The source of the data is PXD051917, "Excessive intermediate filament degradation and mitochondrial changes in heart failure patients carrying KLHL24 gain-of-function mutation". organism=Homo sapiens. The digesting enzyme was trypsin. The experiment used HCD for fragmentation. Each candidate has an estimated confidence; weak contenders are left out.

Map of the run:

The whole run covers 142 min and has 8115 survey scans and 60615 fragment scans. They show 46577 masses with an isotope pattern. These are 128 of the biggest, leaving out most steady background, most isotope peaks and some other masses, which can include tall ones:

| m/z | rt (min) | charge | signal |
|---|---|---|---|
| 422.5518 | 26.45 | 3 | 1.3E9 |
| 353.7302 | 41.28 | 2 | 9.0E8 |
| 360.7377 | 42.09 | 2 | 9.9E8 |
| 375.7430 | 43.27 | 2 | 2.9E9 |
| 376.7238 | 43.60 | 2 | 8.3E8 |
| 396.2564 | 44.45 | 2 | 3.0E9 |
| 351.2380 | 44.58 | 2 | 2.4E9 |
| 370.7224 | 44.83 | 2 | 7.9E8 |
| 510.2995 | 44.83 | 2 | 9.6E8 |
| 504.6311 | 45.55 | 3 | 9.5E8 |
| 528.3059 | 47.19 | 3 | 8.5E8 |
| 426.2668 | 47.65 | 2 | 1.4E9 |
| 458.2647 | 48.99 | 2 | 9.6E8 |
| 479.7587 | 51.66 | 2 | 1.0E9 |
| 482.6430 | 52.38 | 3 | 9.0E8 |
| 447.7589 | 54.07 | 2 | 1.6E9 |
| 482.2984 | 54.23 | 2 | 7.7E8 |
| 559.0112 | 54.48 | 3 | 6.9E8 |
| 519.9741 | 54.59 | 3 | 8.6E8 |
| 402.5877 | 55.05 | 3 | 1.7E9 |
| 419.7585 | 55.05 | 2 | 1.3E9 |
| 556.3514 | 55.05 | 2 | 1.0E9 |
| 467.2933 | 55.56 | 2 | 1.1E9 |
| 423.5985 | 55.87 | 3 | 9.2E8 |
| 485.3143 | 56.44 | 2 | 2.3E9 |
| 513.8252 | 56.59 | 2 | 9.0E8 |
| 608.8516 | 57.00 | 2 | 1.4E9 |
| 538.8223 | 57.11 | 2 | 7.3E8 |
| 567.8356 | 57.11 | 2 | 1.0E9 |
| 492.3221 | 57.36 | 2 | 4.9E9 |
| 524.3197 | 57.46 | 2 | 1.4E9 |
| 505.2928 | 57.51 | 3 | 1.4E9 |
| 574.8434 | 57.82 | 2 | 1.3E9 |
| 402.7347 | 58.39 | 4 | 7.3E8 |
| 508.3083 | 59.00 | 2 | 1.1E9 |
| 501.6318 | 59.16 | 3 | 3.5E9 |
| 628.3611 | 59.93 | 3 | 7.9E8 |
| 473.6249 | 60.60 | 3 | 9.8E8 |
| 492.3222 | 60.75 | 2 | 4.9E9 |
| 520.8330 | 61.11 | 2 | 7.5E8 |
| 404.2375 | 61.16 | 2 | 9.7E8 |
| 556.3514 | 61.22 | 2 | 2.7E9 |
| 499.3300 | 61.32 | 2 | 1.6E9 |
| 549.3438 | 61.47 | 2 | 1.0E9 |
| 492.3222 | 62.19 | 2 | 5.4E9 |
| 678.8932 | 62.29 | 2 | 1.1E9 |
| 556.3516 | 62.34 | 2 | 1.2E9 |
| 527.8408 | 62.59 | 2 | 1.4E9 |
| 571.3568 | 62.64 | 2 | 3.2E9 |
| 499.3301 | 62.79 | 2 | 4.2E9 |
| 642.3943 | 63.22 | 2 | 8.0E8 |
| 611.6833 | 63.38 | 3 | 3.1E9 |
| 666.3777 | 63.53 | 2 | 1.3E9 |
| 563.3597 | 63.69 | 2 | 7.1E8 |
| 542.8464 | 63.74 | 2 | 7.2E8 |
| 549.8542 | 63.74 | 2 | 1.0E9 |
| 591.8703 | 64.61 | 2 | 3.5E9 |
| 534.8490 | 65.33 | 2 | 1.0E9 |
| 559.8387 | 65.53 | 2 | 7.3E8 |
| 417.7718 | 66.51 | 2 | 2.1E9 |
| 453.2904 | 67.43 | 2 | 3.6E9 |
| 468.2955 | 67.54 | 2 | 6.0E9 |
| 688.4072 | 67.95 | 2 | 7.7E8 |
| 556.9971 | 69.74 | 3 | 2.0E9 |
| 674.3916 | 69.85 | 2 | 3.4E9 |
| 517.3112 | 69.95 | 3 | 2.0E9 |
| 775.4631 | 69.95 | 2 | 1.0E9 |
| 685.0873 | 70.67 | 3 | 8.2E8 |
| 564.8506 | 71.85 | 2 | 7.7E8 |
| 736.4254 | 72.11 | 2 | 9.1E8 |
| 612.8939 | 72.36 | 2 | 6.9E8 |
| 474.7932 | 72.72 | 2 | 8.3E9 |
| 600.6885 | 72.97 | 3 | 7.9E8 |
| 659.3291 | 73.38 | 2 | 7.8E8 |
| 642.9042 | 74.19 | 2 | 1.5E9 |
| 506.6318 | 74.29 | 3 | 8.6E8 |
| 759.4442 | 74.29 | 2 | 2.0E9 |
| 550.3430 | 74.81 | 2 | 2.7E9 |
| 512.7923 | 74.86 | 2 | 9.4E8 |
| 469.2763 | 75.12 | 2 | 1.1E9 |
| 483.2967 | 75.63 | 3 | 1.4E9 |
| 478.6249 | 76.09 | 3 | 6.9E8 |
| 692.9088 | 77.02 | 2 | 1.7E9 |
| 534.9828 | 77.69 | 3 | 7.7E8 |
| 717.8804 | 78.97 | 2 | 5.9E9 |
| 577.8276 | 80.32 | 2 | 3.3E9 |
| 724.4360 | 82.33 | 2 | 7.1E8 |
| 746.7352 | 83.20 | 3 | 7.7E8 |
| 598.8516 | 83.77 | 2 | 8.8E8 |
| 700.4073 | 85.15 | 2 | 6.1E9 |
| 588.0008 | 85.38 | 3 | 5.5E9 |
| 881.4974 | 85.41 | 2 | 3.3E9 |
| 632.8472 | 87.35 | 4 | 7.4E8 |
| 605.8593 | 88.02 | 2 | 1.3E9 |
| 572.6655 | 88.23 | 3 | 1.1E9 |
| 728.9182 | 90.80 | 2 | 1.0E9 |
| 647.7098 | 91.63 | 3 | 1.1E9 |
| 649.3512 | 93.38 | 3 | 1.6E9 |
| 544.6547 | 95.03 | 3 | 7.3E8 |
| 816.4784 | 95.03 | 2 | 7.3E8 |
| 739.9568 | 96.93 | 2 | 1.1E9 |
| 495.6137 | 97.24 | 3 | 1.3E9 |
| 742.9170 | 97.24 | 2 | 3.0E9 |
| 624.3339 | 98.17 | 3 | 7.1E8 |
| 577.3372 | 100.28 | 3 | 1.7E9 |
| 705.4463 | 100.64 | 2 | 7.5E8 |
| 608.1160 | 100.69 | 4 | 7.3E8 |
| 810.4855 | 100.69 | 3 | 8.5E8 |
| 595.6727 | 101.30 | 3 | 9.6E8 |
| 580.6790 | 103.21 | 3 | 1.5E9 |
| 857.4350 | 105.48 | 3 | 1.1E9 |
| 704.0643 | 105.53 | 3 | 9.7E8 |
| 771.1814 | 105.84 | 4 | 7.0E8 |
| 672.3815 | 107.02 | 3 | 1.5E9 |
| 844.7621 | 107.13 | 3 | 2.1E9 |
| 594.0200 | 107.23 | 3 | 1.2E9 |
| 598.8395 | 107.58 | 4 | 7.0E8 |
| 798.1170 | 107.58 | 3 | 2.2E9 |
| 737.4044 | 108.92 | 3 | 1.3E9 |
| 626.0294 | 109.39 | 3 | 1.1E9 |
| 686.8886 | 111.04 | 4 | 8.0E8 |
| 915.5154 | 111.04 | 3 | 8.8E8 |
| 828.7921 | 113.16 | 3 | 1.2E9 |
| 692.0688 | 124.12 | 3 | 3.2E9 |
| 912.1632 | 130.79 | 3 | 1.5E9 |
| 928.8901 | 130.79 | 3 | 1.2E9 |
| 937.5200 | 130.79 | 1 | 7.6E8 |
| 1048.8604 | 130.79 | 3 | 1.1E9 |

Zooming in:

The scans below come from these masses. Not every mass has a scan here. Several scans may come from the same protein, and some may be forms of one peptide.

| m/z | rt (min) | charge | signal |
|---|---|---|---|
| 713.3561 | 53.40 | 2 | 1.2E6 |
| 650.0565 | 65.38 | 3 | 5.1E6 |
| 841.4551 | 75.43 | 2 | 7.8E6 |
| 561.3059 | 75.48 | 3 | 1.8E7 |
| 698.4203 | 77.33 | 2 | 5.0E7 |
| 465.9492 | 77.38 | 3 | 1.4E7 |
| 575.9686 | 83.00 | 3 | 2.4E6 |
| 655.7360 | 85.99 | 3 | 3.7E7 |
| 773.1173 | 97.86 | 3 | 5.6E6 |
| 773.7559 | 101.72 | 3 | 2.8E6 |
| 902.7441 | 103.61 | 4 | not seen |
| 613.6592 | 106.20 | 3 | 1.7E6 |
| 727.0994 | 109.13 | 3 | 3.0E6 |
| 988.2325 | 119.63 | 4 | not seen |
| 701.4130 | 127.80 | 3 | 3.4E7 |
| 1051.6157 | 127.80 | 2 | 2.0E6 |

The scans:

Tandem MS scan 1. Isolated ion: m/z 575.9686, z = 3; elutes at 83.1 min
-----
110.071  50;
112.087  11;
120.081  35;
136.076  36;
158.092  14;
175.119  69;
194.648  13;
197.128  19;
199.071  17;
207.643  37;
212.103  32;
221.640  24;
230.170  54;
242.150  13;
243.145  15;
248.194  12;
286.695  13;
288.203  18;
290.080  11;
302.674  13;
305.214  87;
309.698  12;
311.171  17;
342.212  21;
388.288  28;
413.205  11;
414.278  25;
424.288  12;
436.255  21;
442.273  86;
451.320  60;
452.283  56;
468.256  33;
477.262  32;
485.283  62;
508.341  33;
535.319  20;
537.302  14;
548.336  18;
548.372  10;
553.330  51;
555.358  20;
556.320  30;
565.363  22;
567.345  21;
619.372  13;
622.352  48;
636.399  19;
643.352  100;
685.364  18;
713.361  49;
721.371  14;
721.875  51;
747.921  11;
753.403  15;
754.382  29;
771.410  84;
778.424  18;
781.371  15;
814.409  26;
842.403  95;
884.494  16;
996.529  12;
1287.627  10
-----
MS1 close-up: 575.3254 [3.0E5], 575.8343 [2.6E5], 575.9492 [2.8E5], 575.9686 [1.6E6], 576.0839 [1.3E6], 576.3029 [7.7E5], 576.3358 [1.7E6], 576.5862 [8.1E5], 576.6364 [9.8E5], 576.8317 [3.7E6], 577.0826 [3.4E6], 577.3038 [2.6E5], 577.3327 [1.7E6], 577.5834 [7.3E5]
Hits:
1. (tmtpro)-FTC(cam)EIQSAPNVR, 99%
Protein: Titin (TTN, Q8WZ42)
Peak identities:
112.087,imm(R-NH3)
120.081,imm(F)
158.092,y(1)-NH3
175.119,y(1)
212.103,internal PN
242.150,internal IQ
243.145,y(4) 2+
290.080,internal C(cam)E
305.214,cleaved tag
311.171,internal PNV
424.288,a(1)
452.283,b(1)
468.256,y(4)-NH3
485.283,y(4)
535.319,b(2)-H2O
553.330,b(2)
556.320,y(5)
643.352,y(6)
685.364,a(3)
713.361,b(3)
753.403,y(7)-H2O
754.382,y(7)-NH3
771.410,y(7)
814.409,a(4)
842.403,b(4)
884.494,y(8)

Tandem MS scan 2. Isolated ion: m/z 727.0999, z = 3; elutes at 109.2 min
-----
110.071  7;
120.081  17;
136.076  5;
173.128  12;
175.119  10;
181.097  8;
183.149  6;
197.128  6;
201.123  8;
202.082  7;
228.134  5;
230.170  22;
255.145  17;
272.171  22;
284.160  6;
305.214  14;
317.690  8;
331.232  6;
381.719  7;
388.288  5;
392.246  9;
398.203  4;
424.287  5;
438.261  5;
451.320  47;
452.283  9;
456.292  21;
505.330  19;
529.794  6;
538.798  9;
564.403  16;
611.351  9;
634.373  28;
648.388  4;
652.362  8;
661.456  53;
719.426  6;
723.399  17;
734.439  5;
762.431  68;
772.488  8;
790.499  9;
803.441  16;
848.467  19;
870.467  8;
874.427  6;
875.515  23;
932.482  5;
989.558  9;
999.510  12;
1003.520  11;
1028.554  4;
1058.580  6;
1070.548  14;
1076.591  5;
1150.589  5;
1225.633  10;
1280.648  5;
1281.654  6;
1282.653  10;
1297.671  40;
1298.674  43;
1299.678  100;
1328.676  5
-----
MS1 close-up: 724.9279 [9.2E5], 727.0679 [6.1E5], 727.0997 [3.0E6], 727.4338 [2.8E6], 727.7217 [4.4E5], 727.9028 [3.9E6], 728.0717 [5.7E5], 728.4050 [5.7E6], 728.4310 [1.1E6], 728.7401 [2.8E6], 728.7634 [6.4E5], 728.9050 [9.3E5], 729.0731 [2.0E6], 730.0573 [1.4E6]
Hits:
1. (tmtpro)-SIEQINSLTVEPLK(tmtpro), 99%
Protein: Titin (TTN, Q8WZ42)
Peak identities:
305.214,cleaved tag
331.232,y(3) 2+
392.246,b(1)
451.320,y(1)
505.330,b(2)
564.403,y(2)
634.373,b(3)
661.456,y(3)
734.439,a(4)
762.431,b(4)
772.488,y(4)-H2O
790.499,y(4)
875.515,b(5)
989.558,b(6)
1058.580,b(7)-H2O
1076.591,b(7)

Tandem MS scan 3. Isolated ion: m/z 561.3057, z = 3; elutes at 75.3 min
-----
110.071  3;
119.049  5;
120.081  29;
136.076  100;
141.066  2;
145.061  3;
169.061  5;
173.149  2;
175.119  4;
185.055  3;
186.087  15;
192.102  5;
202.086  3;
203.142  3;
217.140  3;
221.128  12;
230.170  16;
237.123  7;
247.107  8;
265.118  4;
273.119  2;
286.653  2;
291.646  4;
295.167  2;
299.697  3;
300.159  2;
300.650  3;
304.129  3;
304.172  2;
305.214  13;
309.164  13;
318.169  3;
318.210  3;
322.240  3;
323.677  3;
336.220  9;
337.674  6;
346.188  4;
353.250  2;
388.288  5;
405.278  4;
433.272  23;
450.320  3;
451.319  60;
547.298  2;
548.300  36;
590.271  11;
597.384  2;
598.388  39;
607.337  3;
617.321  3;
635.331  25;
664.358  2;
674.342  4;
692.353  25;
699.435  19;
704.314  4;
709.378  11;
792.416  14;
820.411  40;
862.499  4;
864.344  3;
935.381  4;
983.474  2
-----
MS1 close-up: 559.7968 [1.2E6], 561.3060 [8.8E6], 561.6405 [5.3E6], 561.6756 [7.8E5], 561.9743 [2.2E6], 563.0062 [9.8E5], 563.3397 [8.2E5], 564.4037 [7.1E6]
Hits:
1. (tmtpro)-QDSGQYTFK(tmtpro), 99%
Protein: Titin (TTN, Q8WZ42)
Peak identities:
120.081,imm(F)
136.076,imm(Y)
145.061,internal SG
186.087,internal GQ
237.123,internal YT-CO
247.107,internal YT-H2O
265.118,internal YT
273.119,internal SGQ
299.697,y(2) 2+
305.214,cleaved tag
405.278,a(1)
433.272,b(1)
451.319,y(1)
548.300,b(2)
598.388,y(2)
607.337,a(3)
617.321,b(3)-H2O
635.331,b(3)
664.358,a(4)
674.342,b(4)-H2O
692.353,b(4)
699.435,y(3)
792.416,a(5)
820.411,b(5)
862.499,y(4)
983.474,b(6)

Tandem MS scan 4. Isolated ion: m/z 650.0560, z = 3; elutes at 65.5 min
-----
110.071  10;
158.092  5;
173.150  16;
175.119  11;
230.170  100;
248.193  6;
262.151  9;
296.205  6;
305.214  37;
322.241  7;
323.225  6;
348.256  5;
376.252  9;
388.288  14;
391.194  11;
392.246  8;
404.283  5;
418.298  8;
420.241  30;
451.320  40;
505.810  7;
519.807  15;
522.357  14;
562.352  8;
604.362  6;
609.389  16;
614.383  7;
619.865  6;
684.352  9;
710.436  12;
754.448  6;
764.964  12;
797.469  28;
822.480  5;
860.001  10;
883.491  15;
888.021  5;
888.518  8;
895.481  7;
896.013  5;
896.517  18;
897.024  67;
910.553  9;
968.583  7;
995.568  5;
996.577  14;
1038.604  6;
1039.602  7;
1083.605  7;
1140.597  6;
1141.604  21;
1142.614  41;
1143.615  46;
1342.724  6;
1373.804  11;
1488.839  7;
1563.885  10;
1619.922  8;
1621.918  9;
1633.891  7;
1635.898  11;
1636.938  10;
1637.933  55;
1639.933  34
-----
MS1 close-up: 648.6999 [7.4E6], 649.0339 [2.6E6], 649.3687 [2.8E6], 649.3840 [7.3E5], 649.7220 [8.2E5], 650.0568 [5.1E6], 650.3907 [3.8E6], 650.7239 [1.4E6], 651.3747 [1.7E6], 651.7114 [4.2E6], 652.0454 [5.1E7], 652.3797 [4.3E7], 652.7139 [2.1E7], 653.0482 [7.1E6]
Hits:
1. (tmtpro)-DGK(tmtpro)EISTSAK(tmtpro), 99%
Protein: Titin (TTN, Q8WZ42)
Peak identities:
305.214,cleaved tag
392.246,a(1)
420.241,b(1)
451.320,y(1)
519.807,b(4) 2+
522.357,y(2)
609.389,y(3)
619.865,b(6) 2+
710.436,y(4)
764.964,y(9) 2+
797.469,y(5)
910.553,y(6)
1038.604,b(4)
1039.602,y(7)

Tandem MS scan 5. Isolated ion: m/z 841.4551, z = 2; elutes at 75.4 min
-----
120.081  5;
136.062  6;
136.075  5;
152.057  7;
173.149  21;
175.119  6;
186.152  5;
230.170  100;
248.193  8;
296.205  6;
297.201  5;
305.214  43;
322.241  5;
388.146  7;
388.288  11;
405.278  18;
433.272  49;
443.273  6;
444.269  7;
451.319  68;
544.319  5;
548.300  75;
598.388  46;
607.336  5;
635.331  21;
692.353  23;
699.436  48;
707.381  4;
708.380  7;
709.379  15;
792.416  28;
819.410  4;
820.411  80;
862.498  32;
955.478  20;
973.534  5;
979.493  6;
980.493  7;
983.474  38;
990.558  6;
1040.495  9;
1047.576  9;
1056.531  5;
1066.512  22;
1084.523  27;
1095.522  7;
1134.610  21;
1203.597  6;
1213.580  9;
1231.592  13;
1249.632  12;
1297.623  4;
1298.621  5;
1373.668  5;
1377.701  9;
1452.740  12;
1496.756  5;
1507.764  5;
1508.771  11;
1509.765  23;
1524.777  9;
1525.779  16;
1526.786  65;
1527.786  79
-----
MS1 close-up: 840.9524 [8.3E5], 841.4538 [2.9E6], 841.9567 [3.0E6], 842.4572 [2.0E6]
Same neutral mass as scan 3, in a different charge state and at about the same time. The peaks in common include scan 3's b(3), b(4), b(5), b(6), y(1), y(2), y(3) and y(4).
Hits:
1. (tmtpro)-QDSGQYTFK(tmtpro), 99%
Protein: Titin (TTN, Q8WZ42)
Peak identities:
120.081,imm(F)
136.075,imm(Y)
305.214,cleaved tag
388.146,internal DSGQ
405.278,a(1)
433.272,b(1)
451.319,y(1)
548.300,b(2)
598.388,y(2)
607.336,a(3)
635.331,b(3)
692.353,b(4)
699.436,y(3)
792.416,a(5)
820.411,b(5)
862.498,y(4)
955.478,a(6)
973.534,y(5)-NH3
983.474,b(6)
990.558,y(5)
1047.576,y(6)
1056.531,a(7)
1066.512,b(7)-H2O
1084.523,b(7)
1134.610,y(7)
1203.597,a(8)
1213.580,b(8)-H2O
1231.592,b(8)
1249.632,y(8)

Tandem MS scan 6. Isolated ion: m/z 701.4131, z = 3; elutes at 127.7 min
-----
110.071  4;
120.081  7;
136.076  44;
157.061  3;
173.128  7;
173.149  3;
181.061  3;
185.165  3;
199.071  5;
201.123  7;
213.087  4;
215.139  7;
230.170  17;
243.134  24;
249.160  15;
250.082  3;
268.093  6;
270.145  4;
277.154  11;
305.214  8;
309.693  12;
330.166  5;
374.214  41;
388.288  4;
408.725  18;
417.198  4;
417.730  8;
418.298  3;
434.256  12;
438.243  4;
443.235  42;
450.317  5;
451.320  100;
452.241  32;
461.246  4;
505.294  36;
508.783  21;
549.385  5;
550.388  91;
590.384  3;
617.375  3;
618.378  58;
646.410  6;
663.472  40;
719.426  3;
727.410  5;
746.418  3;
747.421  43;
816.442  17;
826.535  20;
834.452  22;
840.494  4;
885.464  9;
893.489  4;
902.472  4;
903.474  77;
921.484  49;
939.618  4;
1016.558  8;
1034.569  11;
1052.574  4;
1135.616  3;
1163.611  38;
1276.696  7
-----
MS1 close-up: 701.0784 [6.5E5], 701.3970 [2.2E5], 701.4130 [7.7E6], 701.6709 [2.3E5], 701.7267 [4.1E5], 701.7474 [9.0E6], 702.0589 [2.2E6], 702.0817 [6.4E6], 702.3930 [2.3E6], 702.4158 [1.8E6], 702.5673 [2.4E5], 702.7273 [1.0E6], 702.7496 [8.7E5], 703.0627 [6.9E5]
Hits:
1. (tmtpro)-EALESSLELYLVK(tmtpro), 99%
Protein: Titin (TTN, Q8WZ42)
Peak identities:
136.076,imm(Y)
173.128,internal SL-CO
201.123,internal SL
215.139,internal LE-CO
243.134,internal LE
249.160,internal LY-CO
277.154,internal LY
305.214,cleaved tag
330.166,internal LES
417.198,internal LESS
434.256,b(1)
451.320,y(1)
505.294,b(2)
550.388,y(2)
590.384,a(3)
618.378,b(3)
663.472,y(3)
719.426,a(4)
747.421,b(4)
816.442,b(5)-H2O
826.535,y(4)
834.452,b(5)
893.489,a(6)
903.474,b(6)-H2O
921.484,b(6)
939.618,y(5)
1016.558,b(7)-H2O
1034.569,b(7)
1135.616,a(8)
1163.611,b(8)
1276.696,b(9)
Probably mixed in: (tmtpro)-ILDFSATPDLPDQVLR (3+), giving b(3) 646.410, y(6) 727.410, y(7) 840.494, y(9) 1052.574

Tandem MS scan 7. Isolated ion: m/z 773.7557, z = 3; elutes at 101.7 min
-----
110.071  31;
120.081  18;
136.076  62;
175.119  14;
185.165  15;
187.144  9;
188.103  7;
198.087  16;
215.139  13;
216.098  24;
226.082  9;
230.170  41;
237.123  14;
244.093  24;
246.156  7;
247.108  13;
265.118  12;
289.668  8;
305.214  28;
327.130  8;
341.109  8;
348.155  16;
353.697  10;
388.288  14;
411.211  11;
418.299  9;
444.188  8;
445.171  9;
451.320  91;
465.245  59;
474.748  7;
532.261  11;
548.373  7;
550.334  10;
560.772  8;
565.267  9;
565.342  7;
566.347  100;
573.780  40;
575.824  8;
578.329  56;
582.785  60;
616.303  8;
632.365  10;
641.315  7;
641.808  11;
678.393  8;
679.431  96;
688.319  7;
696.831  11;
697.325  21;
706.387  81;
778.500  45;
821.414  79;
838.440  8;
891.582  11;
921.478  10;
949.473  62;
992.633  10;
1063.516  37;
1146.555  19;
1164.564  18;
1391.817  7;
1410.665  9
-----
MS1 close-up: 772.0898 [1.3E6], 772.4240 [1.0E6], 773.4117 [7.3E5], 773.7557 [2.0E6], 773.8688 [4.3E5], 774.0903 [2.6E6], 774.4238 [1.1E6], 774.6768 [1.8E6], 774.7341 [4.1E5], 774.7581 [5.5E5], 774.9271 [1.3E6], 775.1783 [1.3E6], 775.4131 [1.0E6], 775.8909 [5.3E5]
Hits:
1. (tmtpro)-C(cam)LQDQNTYTLVIDK(tmtpro), 99%
Protein: Titin (TTN, Q8WZ42)
Peak identities:
136.076,imm(Y)
187.144,internal TL-CO
188.103,internal NT-CO
198.087,internal NT-H2O
215.139,internal TL
216.098,internal NT
237.123,internal TY-CO
244.093,internal QD
247.108,internal TY-H2O
265.118,internal TY
305.214,cleaved tag
451.320,y(1)
465.245,b(1)
550.334,a(2)
566.347,y(2)
578.329,b(2)
678.393,a(3)
679.431,y(3)
706.387,b(3)
778.500,y(4)
821.414,b(4)
891.582,y(5)
921.478,a(5)
949.473,b(5)
992.633,y(6)
1063.516,b(6)
1146.555,b(7)-H2O
1164.564,b(7)
1410.665,b(9)-H2O

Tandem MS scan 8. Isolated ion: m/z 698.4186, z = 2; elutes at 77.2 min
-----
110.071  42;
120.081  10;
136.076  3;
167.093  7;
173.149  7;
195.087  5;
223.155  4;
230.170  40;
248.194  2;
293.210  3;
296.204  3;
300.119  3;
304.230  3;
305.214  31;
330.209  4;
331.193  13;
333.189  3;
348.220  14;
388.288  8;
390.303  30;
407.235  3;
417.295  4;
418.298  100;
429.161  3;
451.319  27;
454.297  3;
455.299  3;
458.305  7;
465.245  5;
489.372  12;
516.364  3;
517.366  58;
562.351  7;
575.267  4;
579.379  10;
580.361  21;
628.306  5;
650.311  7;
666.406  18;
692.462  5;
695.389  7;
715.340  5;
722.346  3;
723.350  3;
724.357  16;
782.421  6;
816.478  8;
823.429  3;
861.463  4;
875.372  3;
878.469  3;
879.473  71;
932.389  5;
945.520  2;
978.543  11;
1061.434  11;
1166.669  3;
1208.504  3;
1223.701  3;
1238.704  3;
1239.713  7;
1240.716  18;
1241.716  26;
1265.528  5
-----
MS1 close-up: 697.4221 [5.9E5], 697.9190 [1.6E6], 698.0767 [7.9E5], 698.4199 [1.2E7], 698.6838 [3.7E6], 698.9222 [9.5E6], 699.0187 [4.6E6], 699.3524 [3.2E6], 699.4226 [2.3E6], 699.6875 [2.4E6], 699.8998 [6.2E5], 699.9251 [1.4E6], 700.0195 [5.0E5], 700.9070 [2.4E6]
Hits:
1. (tmtpro)-LVPSDEK(tmtpro), 99%
Protein: Titin (TTN, Q8WZ42)
Peak identities:
300.119,internal PSD
305.214,cleaved tag
390.303,a(1)
418.298,b(1)
429.161,internal PSDE
451.319,y(1)
489.372,a(2)
517.366,b(2)
562.351,y(2)-H2O
580.361,y(2)
695.389,y(3)
782.421,y(4)
816.478,b(5)
861.463,y(5)-H2O
879.473,y(5)
945.520,b(6)
978.543,y(6)
Probably mixed in: (tmtpro)-C(cam)YSC(cam)GEFGHIQK(tmtpro) (3+), giving y(2) 579.379, b(2) 628.306, y(3) 692.462, b(3) 715.340, b(4) 875.372, b(5) 932.389, b(6) 1061.434, b(7) 1208.504, b(8) 1265.528

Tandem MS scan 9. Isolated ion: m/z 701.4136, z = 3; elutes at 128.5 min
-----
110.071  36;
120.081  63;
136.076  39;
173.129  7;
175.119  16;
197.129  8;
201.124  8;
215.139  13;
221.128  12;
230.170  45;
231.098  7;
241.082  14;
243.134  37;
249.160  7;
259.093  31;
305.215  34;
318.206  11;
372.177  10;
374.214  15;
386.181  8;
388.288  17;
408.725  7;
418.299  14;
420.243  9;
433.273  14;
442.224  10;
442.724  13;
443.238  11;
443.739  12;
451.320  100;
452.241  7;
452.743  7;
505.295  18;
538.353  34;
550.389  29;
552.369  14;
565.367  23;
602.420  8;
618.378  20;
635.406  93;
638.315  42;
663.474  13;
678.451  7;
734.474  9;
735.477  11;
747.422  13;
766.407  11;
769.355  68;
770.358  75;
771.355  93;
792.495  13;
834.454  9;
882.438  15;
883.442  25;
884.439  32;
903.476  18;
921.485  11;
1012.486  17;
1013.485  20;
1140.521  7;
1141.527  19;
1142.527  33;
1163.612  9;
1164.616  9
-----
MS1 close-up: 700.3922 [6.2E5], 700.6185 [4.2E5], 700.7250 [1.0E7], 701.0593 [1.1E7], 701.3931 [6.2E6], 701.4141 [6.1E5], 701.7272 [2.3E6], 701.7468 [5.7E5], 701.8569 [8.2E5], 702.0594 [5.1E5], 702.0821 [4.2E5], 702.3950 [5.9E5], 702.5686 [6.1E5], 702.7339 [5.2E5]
The same precursor as scan 6. Shared peaks include that scan's b(3), b(4), b(5), b(6), b(8), y(1), y(2) and y(3).
Hits:
1. (tmtpro)-EALESSLELYLVK(tmtpro), 99%
Protein: Titin (TTN, Q8WZ42)
Peak identities:
136.076,imm(Y)
305.215,cleaved tag
451.320,y(1)
505.295,b(2)
550.389,y(2)
618.378,b(3)
663.474,y(3)
747.422,b(4)
834.454,b(5)
903.476,b(6)-H2O
921.485,b(6)
1163.612,b(8)
1164.616,b(8) 13C
Probably mixed in: (tmtpro)-DSMMIEELLVPSK(tmtpro) (3+), giving y(2) 538.353, y(3) 635.406, b(3) 638.315, y(4) 734.474, b(4) 769.355, b(5) 882.438, b(7) 1140.521

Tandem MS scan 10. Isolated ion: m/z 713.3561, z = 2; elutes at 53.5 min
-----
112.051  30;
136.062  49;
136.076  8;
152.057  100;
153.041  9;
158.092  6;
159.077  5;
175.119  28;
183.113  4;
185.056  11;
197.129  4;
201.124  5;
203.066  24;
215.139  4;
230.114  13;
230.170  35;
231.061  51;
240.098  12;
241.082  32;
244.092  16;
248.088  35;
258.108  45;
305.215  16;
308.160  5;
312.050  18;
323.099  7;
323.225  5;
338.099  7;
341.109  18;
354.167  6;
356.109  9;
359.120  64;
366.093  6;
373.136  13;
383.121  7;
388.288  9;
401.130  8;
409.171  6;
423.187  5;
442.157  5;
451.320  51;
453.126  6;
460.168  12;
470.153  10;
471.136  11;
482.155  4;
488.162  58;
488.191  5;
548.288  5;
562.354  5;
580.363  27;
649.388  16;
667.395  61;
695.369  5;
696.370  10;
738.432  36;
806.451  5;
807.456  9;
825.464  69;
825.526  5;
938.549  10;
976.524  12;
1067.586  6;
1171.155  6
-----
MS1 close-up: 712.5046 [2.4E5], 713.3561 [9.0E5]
Hits:
1. DDQEISASEK(tmtpro), 99%
Protein: Titin (TTN, Q8WZ42)
Peak identities:
159.077,internal SA
183.113,internal IS-H2O
201.124,internal IS
203.066,a(2)
230.114,internal QE-CO
231.061,b(2)
240.098,internal QE-H2O
244.092,internal DQ
258.108,internal QE
305.215,cleaved tag
341.109,b(3)-H2O
359.120,b(3)
373.136,internal DQE
451.320,y(1)
460.168,a(4)
470.153,b(4)-H2O
471.136,b(4)-NH3
488.162,b(4)
562.354,y(2)-H2O
580.363,y(2)
649.388,y(3)-H2O
667.395,y(3)
738.432,y(4)
807.456,y(5)-H2O
825.464,y(5)
938.549,y(6)
1067.586,y(7)

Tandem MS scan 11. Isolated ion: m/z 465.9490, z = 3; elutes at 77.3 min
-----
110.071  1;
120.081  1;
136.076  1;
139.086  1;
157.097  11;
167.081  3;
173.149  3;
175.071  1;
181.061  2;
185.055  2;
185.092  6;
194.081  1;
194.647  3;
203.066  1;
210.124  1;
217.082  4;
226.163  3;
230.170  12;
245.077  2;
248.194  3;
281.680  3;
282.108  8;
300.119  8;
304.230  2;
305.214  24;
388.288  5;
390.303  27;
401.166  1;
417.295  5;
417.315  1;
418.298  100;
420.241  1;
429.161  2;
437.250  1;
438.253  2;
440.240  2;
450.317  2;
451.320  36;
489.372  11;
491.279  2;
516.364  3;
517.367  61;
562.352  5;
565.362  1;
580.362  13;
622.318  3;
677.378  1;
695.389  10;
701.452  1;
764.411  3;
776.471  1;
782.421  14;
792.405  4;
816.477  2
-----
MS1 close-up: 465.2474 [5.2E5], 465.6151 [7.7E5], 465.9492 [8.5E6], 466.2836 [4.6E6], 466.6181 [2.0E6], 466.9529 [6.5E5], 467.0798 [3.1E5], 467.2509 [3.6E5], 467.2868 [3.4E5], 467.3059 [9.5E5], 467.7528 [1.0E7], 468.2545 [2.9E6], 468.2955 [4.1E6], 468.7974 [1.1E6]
Same neutral mass as scan 8, in a different charge state and at about the same time. Shared peaks include that scan's b(1), b(2), b(5), y(1), y(2), y(3) and y(4).
Hits:
1. (tmtpro)-LVPSDEK(tmtpro), 99%
Protein: Titin (TTN, Q8WZ42)
Peak identities:
157.097,internal PS-CO
167.081,internal PS-H2O
175.071,internal SD-CO
185.055,internal SD-H2O
185.092,internal PS
203.066,internal SD
217.082,internal DE-CO
226.163,y(1) 2+
245.077,internal DE
281.680,y(2)-H2O 2+
282.108,internal PSD-H2O
300.119,internal PSD
305.214,cleaved tag
390.303,a(1)
418.298,b(1)
429.161,internal PSDE
440.240,y(5) 2+
451.320,y(1)
489.372,a(2)
517.367,b(2)
562.352,y(2)-H2O
580.362,y(2)
677.378,y(3)-H2O
695.389,y(3)
701.452,b(4)
764.411,y(4)-H2O
782.421,y(4)
816.477,b(5)

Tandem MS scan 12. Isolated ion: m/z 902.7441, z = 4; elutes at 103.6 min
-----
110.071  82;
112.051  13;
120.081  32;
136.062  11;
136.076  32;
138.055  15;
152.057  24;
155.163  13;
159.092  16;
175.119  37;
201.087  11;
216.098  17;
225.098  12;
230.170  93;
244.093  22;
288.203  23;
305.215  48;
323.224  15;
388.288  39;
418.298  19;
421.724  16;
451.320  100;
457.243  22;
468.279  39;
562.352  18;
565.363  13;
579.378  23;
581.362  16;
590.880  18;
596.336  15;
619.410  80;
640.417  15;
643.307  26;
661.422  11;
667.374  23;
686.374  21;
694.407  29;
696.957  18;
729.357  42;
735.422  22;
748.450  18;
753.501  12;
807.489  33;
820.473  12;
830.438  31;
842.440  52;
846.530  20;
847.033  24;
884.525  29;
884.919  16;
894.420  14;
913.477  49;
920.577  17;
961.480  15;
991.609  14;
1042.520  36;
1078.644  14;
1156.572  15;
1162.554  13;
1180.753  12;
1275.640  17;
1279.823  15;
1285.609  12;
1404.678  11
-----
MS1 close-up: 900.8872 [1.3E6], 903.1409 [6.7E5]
Hits:
1. (tmtpro)-YTC(cam)LAENEAGSQTSVGELIVK(tmtpro)EPAK(tmtpro) at M+1, 99%
Protein: Titin (TTN, Q8WZ42)
Peak identities:
136.076,imm(Y)
216.098,internal AGS
305.215,cleaved tag
451.320,y(1)
468.279,b(1)
590.880,y(5) 2+
619.410,y(3)
640.417,y(6) 2+
661.422,internal VK(tmtpro)E
696.957,y(7) 2+
729.357,b(3)
748.450,y(4)
753.501,y(8) 2+
842.440,b(4)
846.530,y(10) 2+
847.033,y(10) 2+ 13C
913.477,b(5)
1042.520,b(6)
1156.572,b(7)
1180.753,y(5)
1279.823,y(6)
1285.609,b(8)

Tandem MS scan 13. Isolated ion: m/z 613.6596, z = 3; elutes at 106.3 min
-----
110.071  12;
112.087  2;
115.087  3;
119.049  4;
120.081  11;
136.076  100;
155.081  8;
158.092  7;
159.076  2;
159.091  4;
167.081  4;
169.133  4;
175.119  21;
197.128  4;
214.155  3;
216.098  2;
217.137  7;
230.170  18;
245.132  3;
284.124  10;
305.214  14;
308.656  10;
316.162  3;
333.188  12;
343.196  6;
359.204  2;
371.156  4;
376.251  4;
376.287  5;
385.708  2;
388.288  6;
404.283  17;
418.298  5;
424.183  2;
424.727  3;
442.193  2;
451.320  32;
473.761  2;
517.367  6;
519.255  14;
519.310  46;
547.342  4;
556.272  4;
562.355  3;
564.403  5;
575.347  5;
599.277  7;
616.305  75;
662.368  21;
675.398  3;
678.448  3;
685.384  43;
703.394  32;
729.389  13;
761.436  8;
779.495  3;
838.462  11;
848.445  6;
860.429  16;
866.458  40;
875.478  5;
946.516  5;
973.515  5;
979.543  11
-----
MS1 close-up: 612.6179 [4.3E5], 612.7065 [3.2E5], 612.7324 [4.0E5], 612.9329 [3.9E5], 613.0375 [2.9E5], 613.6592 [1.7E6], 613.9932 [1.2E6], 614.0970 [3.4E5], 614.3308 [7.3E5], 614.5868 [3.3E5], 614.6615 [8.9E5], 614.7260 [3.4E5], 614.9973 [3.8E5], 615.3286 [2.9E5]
Hits:
1. (tmtpro)-VDPSYLMLPGESAR, 99%
Protein: Titin (TTN, Q8WZ42)
Peak identities:
112.087,imm(R-NH3)
136.076,imm(Y)
155.081,internal PG
158.092,y(1)-NH3
159.076,internal SA
175.119,y(1)
217.137,internal LM-CO
245.132,internal LM
284.124,internal PGE
305.214,cleaved tag
308.656,y(6) 2+
316.162,y(3)-NH3
333.188,y(3)
371.156,internal PGES
376.287,a(1)
404.283,b(1)
442.193,internal PGESA
519.255,y(5)
519.310,b(2)
599.277,y(6)-NH3
616.305,y(6)
675.398,a(4)
685.384,b(4)-H2O
703.394,b(4)
729.389,y(7)
838.462,a(5)
848.445,b(5)-H2O
860.429,y(8)
866.458,b(5)
973.515,y(9)
979.543,b(6)

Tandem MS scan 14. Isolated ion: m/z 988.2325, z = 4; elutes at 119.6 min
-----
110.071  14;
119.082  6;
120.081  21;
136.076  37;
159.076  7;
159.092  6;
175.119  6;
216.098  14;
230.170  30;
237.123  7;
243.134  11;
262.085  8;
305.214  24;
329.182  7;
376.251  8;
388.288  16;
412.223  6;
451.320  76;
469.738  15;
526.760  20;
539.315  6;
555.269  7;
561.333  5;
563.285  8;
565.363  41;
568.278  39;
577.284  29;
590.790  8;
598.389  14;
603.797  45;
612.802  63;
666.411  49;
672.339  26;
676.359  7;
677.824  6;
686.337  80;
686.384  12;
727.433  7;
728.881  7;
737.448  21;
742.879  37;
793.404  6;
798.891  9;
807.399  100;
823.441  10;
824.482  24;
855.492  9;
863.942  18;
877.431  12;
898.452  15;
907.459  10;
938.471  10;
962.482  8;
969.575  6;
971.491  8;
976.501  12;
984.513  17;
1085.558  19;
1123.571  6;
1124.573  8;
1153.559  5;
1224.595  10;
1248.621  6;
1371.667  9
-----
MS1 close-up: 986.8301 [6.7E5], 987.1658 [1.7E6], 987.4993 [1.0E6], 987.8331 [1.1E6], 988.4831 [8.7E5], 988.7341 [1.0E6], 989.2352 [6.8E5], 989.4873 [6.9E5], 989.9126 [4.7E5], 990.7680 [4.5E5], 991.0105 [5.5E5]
Hits:
1. (tmtpro)-FSFHDNTAFLEISQLEGTDSGTYTC(cam)SATNK(tmtpro), 99%
Protein: Titin (TTN, Q8WZ42)
Peak identities:
110.071,imm(H)
120.081,imm(F)
136.076,imm(Y)
159.076,internal GT
216.098,internal NT
243.134,internal LE
262.085,internal TC(cam)
305.214,cleaved tag
329.182,internal ISQ
412.223,b(4) 2+
451.320,y(1)
469.738,b(5) 2+
526.760,b(6) 2+
539.315,b(2)
565.363,y(2)
568.278,b(7)-H2O 2+
577.284,b(7) 2+
603.797,b(8)-H2O 2+
612.802,b(8) 2+
666.411,y(3)
677.824,b(9)-NH3 2+
686.337,b(9) 2+
686.384,b(3)
737.448,y(4)
742.879,b(10) 2+
798.891,b(11)-NH3 2+
807.399,b(11) 2+
823.441,b(4)
824.482,y(5)
863.942,b(12) 2+
898.452,b(13)-H2O 2+
907.459,b(13) 2+
938.471,b(5)
962.482,b(14)-H2O 2+
971.491,b(14) 2+
984.513,y(6)
1085.558,y(7)
1153.559,b(7)
1224.595,b(8)
1248.621,y(8)
1371.667,b(9)

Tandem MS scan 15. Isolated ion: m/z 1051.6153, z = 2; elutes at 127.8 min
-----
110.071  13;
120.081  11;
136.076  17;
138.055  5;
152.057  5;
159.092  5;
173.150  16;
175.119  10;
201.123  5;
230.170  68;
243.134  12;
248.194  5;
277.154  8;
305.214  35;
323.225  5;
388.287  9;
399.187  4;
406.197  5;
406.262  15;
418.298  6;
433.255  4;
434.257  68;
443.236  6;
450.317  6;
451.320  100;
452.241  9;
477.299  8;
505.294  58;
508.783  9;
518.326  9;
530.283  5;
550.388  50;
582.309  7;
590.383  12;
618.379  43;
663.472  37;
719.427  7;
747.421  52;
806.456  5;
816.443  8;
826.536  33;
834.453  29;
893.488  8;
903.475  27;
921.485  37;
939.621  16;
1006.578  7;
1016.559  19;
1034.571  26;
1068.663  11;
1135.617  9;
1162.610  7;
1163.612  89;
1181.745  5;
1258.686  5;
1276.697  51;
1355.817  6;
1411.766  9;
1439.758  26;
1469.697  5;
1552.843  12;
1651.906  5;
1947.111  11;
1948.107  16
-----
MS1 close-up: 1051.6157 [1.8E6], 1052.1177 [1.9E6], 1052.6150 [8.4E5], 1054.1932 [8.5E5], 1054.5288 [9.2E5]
Same neutral mass as scan 6, in a different charge state and at about the same time. Shared peaks include scan 6's b(7), b(8), b(9), y(1), y(2), y(3), y(4) and y(5).
Hits:
1. (tmtpro)-EALESSLELYLVK(tmtpro), 99%
Protein: Titin (TTN, Q8WZ42)
Peak identities:
136.076,imm(Y)
201.123,internal SL
243.134,internal LE
277.154,internal LY
305.214,cleaved tag
406.197,internal ELY
406.262,a(1)
434.257,b(1)
451.320,y(1)
477.299,a(2)
505.294,b(2)
550.388,y(2)
590.383,a(3)
618.379,b(3)
663.472,y(3)
719.427,a(4)
747.421,b(4)
806.456,a(5)
816.443,b(5)-H2O
826.536,y(4)
834.453,b(5)
893.488,a(6)
903.475,b(6)-H2O
921.485,b(6)
939.621,y(5)
1006.578,a(7)
1016.559,b(7)-H2O
1034.571,b(7)
1068.663,y(6)
1135.617,a(8)
1163.612,b(8)
1181.745,y(7)
1258.686,b(9)-H2O
1276.697,b(9)
1355.817,y(9)
1411.766,a(10)
1439.758,b(10)
1552.843,b(11)
1651.906,b(12)

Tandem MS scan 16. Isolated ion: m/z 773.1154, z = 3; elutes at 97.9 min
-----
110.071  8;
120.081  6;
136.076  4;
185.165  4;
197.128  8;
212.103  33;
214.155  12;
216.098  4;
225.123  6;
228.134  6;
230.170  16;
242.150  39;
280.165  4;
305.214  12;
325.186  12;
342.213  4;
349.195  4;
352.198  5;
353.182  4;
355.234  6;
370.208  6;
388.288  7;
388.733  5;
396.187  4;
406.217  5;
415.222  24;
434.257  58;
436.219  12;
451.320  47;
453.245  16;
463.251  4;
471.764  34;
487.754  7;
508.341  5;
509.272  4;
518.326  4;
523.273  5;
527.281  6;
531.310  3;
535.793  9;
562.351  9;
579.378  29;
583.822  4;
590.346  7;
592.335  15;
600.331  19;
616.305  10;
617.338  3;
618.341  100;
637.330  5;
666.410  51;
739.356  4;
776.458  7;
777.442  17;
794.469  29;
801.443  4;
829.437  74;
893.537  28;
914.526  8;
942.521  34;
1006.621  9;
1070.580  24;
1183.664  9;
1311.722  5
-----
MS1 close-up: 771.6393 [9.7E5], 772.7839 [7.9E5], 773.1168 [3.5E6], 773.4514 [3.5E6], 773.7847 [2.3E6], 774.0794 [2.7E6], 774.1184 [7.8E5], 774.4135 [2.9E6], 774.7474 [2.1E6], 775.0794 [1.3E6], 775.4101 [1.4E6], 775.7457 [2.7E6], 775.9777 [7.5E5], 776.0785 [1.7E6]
Hits:
1. (tmtpro)-EPSPNLQLQIVQSQK(tmtpro), 99%
Protein: Titin (TTN, Q8WZ42)
Peak identities:
212.103,internal PN
214.155,internal LQ-CO
216.098,internal QS
228.134,internal NL
242.150,internal LQ
305.214,cleaved tag
325.186,internal PNL
355.234,internal LQL
370.208,internal QLQ
388.733,y(4)-H2O 2+
396.187,internal PSPN
434.257,b(1)
451.320,y(1)
453.245,internal PNLQ
509.272,internal PSPNL
531.310,b(2)
562.351,y(2)-NH3
579.378,y(2)
590.346,a(3)
600.331,b(3)-H2O
618.341,b(3)
637.330,internal PSPNLQ
666.410,y(3)
776.458,y(4)-H2O
777.442,y(4)-NH3
794.469,y(4)
801.443,a(5)
829.437,b(5)
893.537,y(5)
914.526,a(6)
942.521,b(6)
1006.621,y(6)
1070.580,b(7)
1183.664,b(8)
1311.722,b(9)

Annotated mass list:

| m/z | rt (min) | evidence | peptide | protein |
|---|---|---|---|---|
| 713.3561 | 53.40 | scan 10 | DDQEISASEK(tmtpro) | TTN |
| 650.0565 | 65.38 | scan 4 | (tmtpro)-DGK(tmtpro)EISTSAK(tmtpro) | TTN |
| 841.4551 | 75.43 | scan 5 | (tmtpro)-QDSGQYTFK(tmtpro) | TTN |
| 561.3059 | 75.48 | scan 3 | (tmtpro)-QDSGQYTFK(tmtpro) | TTN |
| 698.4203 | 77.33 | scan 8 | (tmtpro)-LVPSDEK(tmtpro) | TTN |
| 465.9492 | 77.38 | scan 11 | (tmtpro)-LVPSDEK(tmtpro) | TTN |
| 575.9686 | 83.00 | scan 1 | (tmtpro)-FTC(cam)EIQSAPNVR | TTN |
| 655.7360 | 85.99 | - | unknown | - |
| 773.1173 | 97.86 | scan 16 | (tmtpro)-EPSPNLQLQIVQSQK(tmtpro) | TTN |
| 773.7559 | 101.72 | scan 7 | (tmtpro)-C(cam)LQDQNTYTLVIDK(tmtpro) | TTN |
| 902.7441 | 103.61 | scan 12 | (tmtpro)-YTC(cam)LAENEAGSQTSVGELIVK(tmtpro)EPAK(tmtpro) at M+1 | TTN |
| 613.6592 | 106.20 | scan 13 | (tmtpro)-VDPSYLMLPGESAR | TTN |
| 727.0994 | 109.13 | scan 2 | (tmtpro)-SIEQINSLTVEPLK(tmtpro) | TTN |
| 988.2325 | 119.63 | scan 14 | (tmtpro)-FSFHDNTAFLEISQLEGTDSGTYTC(cam)SATNK(tmtpro) | TTN |
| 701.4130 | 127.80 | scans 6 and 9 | (tmtpro)-EALESSLELYLVK(tmtpro) | TTN |
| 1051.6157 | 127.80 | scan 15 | (tmtpro)-EALESSLELYLVK(tmtpro) | TTN |

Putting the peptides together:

- Scans 1, 2, 3, 4, 5, 6, 7, 8, 9, 10, 11, 12, 13, 14, 15 and 16: 12 peptides of Titin (TTN, Q8WZ42). These scans cover residues 3828-3842, 3873-3886, 4326-4332, 4335-4348, 4402-4413, 4670-4683, 4921-4945, 5184-5196, 5638-5647, 5650-5679, 6133-6141 and 6200-6209 of its 34350 residues.